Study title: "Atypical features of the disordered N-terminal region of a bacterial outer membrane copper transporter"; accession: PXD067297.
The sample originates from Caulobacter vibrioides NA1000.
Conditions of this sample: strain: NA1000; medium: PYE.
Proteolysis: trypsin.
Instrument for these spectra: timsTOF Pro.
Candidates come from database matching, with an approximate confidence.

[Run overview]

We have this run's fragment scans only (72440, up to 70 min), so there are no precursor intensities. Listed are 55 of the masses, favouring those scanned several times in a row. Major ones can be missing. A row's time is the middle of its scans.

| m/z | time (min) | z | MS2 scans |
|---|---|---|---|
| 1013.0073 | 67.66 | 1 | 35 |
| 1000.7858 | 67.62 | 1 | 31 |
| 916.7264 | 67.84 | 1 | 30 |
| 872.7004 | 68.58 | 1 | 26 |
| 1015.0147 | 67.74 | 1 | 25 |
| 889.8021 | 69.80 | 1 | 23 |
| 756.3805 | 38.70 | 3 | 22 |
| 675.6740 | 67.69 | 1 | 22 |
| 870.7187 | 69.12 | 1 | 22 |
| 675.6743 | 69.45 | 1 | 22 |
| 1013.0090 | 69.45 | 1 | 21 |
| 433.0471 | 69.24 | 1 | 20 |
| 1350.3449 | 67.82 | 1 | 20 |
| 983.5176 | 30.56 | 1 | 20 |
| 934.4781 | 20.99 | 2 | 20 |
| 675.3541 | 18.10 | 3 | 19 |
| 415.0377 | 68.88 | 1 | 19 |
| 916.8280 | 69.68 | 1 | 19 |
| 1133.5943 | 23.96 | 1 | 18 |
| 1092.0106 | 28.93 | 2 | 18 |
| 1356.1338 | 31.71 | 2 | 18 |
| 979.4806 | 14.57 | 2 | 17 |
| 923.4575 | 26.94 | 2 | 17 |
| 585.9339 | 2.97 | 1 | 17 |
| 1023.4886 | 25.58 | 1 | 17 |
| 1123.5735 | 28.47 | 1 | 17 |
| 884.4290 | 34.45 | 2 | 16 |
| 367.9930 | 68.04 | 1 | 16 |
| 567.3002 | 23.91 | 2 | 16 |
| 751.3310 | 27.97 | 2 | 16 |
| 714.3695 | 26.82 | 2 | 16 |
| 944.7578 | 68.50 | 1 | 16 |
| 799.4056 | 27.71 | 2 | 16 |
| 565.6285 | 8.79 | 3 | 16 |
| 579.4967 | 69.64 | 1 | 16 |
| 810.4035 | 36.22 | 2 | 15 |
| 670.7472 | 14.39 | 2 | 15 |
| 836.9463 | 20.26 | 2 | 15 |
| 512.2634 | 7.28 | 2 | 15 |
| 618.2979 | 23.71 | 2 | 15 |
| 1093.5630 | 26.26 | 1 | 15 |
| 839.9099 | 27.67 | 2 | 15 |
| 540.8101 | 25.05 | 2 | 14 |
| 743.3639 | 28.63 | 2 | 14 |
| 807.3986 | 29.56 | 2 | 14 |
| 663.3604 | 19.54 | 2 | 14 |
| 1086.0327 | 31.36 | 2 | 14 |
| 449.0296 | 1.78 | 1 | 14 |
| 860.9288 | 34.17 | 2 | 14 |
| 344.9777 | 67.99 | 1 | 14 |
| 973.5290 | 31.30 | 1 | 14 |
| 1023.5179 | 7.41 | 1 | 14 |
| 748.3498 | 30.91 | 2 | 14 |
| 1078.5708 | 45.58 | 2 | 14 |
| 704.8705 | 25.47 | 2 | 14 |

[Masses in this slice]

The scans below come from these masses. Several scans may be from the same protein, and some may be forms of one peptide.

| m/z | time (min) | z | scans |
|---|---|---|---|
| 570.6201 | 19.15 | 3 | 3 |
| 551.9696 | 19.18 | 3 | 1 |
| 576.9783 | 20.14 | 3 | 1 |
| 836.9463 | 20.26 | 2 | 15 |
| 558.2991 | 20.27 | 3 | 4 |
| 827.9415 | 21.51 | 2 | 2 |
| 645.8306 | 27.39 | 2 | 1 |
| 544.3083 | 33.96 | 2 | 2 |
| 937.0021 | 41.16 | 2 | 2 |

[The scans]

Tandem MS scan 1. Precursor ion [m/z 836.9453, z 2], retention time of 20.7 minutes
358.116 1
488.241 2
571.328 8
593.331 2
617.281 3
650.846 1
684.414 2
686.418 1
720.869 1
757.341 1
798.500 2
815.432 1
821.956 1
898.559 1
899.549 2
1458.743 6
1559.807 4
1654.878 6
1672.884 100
Assigned peaks: 571.328 y5, 684.414 y6, 898.559 y8, 593.331 y11++, 650.846 y12++, 1458.743 y14, 1559.807 y15, 488.241 b5, 617.281 b6, 720.869 y14-H2O++, 757.341 b8-H2O, 1672.884 precursor
Putative peptide: ITSADQ[Deamidated]SATLIGNKPR
P(correct): 98%
Alternatives: n/a

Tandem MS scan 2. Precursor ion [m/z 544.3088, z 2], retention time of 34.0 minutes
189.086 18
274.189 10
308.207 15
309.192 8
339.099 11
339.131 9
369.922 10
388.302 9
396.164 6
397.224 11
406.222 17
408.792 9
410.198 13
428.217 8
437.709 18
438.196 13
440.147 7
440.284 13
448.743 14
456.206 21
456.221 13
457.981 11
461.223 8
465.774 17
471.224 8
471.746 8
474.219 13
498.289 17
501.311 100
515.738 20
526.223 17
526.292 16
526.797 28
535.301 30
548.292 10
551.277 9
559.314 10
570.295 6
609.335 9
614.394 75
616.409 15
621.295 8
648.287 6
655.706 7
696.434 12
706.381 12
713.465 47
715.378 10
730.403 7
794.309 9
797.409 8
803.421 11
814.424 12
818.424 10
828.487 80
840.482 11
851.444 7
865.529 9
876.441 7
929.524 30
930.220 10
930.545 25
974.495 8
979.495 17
Assigned peaks: 274.189 y2, 501.311 y4, 614.394 y5, 713.465 y6, 828.487 y7, 929.524 y8, 474.219 b5, 814.424 b8, 696.434 y6-NH3, 456.206 b5-H2O, 797.409 b8-NH3, 535.301 precursor-H2O++, 440.284 internal VLNI
Putative peptide: GTTDVLNIVR
P(correct): 99%
Alternatives: n/a

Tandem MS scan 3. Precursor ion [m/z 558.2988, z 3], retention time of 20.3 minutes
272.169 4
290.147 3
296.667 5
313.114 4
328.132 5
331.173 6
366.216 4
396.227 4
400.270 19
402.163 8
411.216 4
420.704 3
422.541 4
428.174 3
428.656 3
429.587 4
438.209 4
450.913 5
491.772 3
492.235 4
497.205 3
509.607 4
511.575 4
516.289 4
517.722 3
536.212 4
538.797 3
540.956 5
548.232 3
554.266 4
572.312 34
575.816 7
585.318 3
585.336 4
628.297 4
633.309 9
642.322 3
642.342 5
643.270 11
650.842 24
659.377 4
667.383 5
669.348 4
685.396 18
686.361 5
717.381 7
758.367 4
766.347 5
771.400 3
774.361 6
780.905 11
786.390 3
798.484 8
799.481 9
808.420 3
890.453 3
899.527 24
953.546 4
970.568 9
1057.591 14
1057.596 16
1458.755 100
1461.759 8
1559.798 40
Same neutral mass as scan 1, at another charge and at about the same time. A modification may sit on another residue here, which would move the fragments between the two sites. The peaks in common include scan 1's y12++, y14 and y15.
Assigned peaks: 272.169 y2, 400.270 y3, 572.312 y5, 685.396 y6, 798.484 y7, 899.527 y8, 970.568 y9, 1057.596 y10, 650.842 y12++, 686.361 y13++, 1458.755 y14, 1559.798 y15, 774.361 b8, 953.546 y9-NH3, 771.400 y15-H2O++, 402.163 internal SADQ
Putative peptide: ITSADQSATLIGN[Deamidated]KPR
P(correct): 98%
Alternatives: n/a

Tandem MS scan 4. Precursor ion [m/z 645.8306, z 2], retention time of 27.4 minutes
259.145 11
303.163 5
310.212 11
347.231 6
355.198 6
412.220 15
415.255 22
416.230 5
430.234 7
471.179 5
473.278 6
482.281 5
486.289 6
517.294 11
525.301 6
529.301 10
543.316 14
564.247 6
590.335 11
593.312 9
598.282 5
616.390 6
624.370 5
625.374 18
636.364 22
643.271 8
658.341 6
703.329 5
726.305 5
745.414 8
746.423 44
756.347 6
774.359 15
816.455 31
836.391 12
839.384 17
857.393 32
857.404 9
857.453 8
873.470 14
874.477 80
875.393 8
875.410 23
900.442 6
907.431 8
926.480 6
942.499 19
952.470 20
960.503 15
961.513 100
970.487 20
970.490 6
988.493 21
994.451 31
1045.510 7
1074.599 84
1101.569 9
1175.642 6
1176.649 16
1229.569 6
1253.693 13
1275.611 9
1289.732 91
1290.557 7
Relative to scan 3, the neutral mass is about 382.23 Da lighter. The peaks in common include that scan's b8. Shifted by that mass: scan 3's y6 to 303.163 (y3 here), y8 to 517.294 (y5 here).
Assigned peaks: 303.163 y3, 517.294 y5, 703.329 b7, 774.359 b8, 875.410 b9, 988.493 b10, 1101.569 b11, 658.341 y7-NH3, 900.442 y9-H2O, 355.198 b4-H2O, 598.282 b6-H2O, 756.347 b8-H2O, 857.404 b9-H2O, 970.487 b10-H2O
Putative peptide: ITSADQSATLIGN
P(correct): 85%
Alternatives: n/a

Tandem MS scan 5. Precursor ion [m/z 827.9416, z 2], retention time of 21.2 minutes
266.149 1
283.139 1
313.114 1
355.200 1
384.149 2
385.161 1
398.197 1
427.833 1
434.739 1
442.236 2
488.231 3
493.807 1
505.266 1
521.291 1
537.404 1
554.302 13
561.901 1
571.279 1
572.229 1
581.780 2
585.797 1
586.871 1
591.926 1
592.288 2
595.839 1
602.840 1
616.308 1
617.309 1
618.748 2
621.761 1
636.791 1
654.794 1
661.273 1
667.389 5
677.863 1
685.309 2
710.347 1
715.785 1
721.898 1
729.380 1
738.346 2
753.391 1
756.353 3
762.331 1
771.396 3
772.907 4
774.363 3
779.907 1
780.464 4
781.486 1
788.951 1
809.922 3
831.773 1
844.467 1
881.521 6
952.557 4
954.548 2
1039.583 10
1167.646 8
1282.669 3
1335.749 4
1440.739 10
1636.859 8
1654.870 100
Compared with scan 3, the neutral mass is about 18.01 Da lighter. Recurring here: scan 3's b8. Moved by the same mass: that scan's y5 to 554.302, y6 to 667.389, y7 to 780.464, y8 to 881.521, y9 to 952.557.
Assigned peaks: 554.302 y5, 667.389 y6, 780.464 y7, 881.521 y8, 952.557 y9, 1039.583 y10, 1167.646 y11, 1282.669 y12, 1440.739 y14, 771.396 y15++, 488.231 b5, 774.363 b8, 355.200 b4-H2O, 685.309 b7-H2O, 756.353 b8-H2O, 1654.870 precursor, 283.139 internal GN[Ammonia-loss]K
Putative peptide: ITSADQSATLIGN[Ammonia-loss]KPR
P(correct): 65%
Alternatives: n/a

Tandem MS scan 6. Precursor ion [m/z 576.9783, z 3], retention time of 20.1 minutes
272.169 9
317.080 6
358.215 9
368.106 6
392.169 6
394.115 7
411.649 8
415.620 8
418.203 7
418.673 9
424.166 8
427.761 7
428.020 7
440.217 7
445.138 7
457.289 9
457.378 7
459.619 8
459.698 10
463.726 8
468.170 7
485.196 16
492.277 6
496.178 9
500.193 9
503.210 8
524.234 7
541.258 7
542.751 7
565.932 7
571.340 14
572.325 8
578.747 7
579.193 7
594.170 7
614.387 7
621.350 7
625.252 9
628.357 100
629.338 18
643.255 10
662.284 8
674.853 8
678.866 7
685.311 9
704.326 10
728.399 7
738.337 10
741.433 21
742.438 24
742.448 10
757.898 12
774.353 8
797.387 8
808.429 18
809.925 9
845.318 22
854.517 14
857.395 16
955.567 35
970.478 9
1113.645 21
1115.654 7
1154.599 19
Against scan 3, this peptide measures about 56.04 Da heavier. The peaks in common include that scan's b8 and y2. Shifted by that mass: scan 3's y5 to 628.357, y6 to 741.433, y7 to 854.517, y8 to 955.567, y10 to 1113.645.
Assigned peaks: 272.169 y2, 457.289 y3, 571.340 y4, 628.357 y5, 741.433 y6, 854.517 y7, 427.761 y7++, 955.567 y8, 1113.645 y10, 621.350 y11++, 678.866 y12++, 757.898 y14++, 808.429 y15++, 774.353 b8, 685.311 b7-H2O, 857.395 b9-H2O, 970.478 b10-H2O
Putative peptide: ITSADQSATLIGNK[Carbamidomethyl]PR
P(correct): 90%
Alternatives: n/a

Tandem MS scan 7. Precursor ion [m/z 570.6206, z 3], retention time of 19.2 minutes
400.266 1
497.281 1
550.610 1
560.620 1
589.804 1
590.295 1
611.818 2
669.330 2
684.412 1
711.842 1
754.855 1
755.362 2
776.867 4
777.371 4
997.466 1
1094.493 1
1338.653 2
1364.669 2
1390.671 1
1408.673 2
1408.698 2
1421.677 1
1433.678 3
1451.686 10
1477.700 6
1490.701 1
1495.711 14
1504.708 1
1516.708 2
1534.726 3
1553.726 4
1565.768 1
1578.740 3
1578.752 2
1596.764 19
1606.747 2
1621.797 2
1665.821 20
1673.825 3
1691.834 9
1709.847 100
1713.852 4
Assigned peaks: 400.266 y3, 684.412 y6, 669.330 y12++, 1408.698 y13, 1495.711 y14, 1596.764 y15, 497.281 y4-NH3, 1390.671 y13-H2O, 1477.700 y14-H2O, 1578.752 y15-H2O, 1421.677 b14-NH3, 1709.847 precursor
Putative peptide: ITSADQSATLIGNKPR with a calcium ion in place of two protons (+37.947 Da); the site is not settled
P(correct): 40%
Alternatives: n/a

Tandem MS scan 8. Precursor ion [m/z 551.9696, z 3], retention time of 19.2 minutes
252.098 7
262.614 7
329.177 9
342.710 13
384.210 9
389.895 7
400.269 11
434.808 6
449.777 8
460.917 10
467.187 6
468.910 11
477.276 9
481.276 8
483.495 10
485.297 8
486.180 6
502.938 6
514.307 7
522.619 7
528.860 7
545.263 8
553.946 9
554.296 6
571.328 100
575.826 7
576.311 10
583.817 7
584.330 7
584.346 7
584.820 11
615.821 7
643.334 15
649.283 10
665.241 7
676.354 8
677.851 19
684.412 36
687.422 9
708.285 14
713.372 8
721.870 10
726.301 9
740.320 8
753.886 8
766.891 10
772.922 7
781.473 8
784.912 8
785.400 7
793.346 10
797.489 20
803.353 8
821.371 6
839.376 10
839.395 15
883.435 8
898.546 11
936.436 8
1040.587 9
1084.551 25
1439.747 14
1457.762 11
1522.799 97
Assigned peaks: 400.269 y3, 514.307 y4, 571.328 y5, 684.412 y6, 342.710 y6++, 797.489 y7, 898.546 y8, 449.777 y8++, 485.297 y9++, 1457.762 y14, 554.296 y5-NH3, 584.330 y11-NH3++, 1439.747 y14-H2O, 1522.799 y15-H2O, 839.395 b9-H2O
Putative peptide: IT[Dehydrated]SADQSATLIGNKPR
P(correct): 25%
Alternatives: ITSAD[Dehydrated]QSATLIGNKPR, 25%; ITS[Dehydrated]ADQSATLIGNKPR, 20%; ITSADQS[Dehydrated]ATLIGNKPR, 20%
The doubt is over which residue is modified.

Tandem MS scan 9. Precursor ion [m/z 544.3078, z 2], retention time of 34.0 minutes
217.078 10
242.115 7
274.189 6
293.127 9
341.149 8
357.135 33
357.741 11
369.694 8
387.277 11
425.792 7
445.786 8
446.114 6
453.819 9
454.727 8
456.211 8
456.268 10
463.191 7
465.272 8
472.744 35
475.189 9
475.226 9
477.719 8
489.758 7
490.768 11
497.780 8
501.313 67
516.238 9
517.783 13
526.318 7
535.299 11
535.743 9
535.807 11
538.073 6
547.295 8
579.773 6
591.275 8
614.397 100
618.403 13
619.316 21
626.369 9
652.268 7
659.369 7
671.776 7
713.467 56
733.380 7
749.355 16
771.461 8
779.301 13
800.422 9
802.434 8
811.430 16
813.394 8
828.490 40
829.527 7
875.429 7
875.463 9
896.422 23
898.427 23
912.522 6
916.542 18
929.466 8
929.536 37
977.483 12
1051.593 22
Same precursor as scan 2 and at about the same time. The peaks in common include that scan's y2, y4, y5, y6, y7 and y8.
Assigned peaks: 274.189 y2, 387.277 y3, 501.313 y4, 614.397 y5, 713.467 y6, 828.490 y7, 929.536 y8, 465.272 y8++, 912.522 y8-NH3, 456.268 y8-H2O++, 242.115 b3-H2O, 357.135 b4-H2O, 456.211 b5-H2O, 535.299 precursor-H2O++
Putative peptide: GTTDVLNIVR
P(correct): 99%
Alternatives: n/a

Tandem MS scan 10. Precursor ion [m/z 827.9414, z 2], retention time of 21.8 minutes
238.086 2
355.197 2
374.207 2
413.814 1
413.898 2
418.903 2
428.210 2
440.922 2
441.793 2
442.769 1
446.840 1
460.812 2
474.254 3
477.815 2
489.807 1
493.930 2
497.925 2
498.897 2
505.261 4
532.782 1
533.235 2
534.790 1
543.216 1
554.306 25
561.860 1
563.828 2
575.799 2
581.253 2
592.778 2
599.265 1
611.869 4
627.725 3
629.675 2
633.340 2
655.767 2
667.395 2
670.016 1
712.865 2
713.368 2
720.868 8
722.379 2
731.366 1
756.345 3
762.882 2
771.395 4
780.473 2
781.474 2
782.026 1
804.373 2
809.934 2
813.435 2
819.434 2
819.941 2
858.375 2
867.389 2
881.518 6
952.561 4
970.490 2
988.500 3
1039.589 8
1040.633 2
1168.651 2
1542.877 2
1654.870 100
Against scan 6, the neutral mass is about 74.04 Da lighter. Moved by the same mass: scan 6's y5 to 554.306, y6 to 667.395, y7 to 780.473, y8 to 881.518, y10 to 1039.589.
Assigned peaks: 554.306 y5, 667.395 y6, 780.473 y7, 881.518 y8, 952.561 y9, 1039.589 y10, 720.868 y14++, 771.395 y15++, 988.500 b10, 633.340 y12-NH3++, 762.882 y15-NH3++, 355.197 b4-H2O, 599.265 b6-NH3, 756.345 b8-H2O, 858.375 b9-NH3, 970.490 b10-H2O, 819.434 precursor-NH3++, 1654.870 precursor, 819.941 precursor-NH3++ iso1
Putative peptide: ITSADQSATLIGN[Ammonia-loss]KPR
P(correct): 70%
Alternatives: n/a

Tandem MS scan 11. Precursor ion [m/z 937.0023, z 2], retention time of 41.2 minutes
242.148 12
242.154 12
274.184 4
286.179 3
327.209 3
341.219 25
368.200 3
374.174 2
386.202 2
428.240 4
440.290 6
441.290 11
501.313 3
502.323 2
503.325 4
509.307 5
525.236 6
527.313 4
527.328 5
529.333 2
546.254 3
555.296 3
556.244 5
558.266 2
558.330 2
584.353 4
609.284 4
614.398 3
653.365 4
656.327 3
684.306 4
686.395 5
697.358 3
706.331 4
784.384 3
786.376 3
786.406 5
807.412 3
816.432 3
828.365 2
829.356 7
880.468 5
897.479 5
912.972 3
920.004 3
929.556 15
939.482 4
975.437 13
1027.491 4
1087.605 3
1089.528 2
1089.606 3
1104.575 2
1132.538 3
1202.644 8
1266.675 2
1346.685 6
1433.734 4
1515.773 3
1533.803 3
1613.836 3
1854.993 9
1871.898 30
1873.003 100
Relative to scan 2, this peptide measures about 785.39 Da heavier. Shared peaks include scan 2's y2, y4 and y5.
Assigned peaks: 274.184 y2, 501.313 y4, 614.398 y5, 929.556 y8, 1087.605 y10, 1202.644 y11, 1346.685 y13, 1433.734 y14, 816.432 y16++, 880.468 y17++, 242.148 b2, 341.219 b3, 440.290 b4, 527.313 b5, 786.406 b8, 1515.773 y15-NH3, 1613.836 y16-H2O, 509.307 b5-H2O, 653.365 b7-H2O, 1027.491 b11-H2O, 1873.003 precursor
Putative peptide: IQVVSGSDGTTDVLNIVR
P(correct): 99%
Alternatives: n/a

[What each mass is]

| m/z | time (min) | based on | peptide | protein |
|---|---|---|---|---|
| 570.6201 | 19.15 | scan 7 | ITSADQSATLIGNKPR plus a calcium ion in place of two protons (+37.947 Da), site not determined (only a guess) | TonB-dependent receptor (A0A0H3CB68), if the peptide is right |
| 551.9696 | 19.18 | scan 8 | IT[Dehydrated]SADQSATLIGNKPR (site uncertain) | TonB-dependent receptor (A0A0H3CB68) |
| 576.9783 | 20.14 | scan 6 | ITSADQSATLIGNK[Carbamidomethyl]PR | TonB-dependent receptor (A0A0H3CB68) |
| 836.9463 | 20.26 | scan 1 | ITSADQ[Deamidated]SATLIGNKPR | TonB-dependent receptor (A0A0H3CB68) |
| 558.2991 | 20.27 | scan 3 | ITSADQSATLIGN[Deamidated]KPR | TonB-dependent receptor (A0A0H3CB68) |
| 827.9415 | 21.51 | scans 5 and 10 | ITSADQSATLIGN[Ammonia-loss]KPR (uncertain) | TonB-dependent receptor (A0A0H3CB68), if the peptide is right |
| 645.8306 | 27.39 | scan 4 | ITSADQSATLIGN | TonB-dependent receptor (A0A0H3CB68) |
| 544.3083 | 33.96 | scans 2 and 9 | GTTDVLNIVR | TonB-dependent receptor (A0A0H3CB68) |
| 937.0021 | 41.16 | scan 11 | IQVVSGSDGTTDVLNIVR | TonB-dependent receptor (A0A0H3CB68) |

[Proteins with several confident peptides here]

- Scans 1, 2, 3, 4, 6, 8, 9 and 11: 4 peptides of TonB-dependent receptor (CCNA_03248, A0A0H3CB68). These scans cover residues 669-686 and 717-732 of its 837 residues. Scans 5, 7 and 10 may belong here too.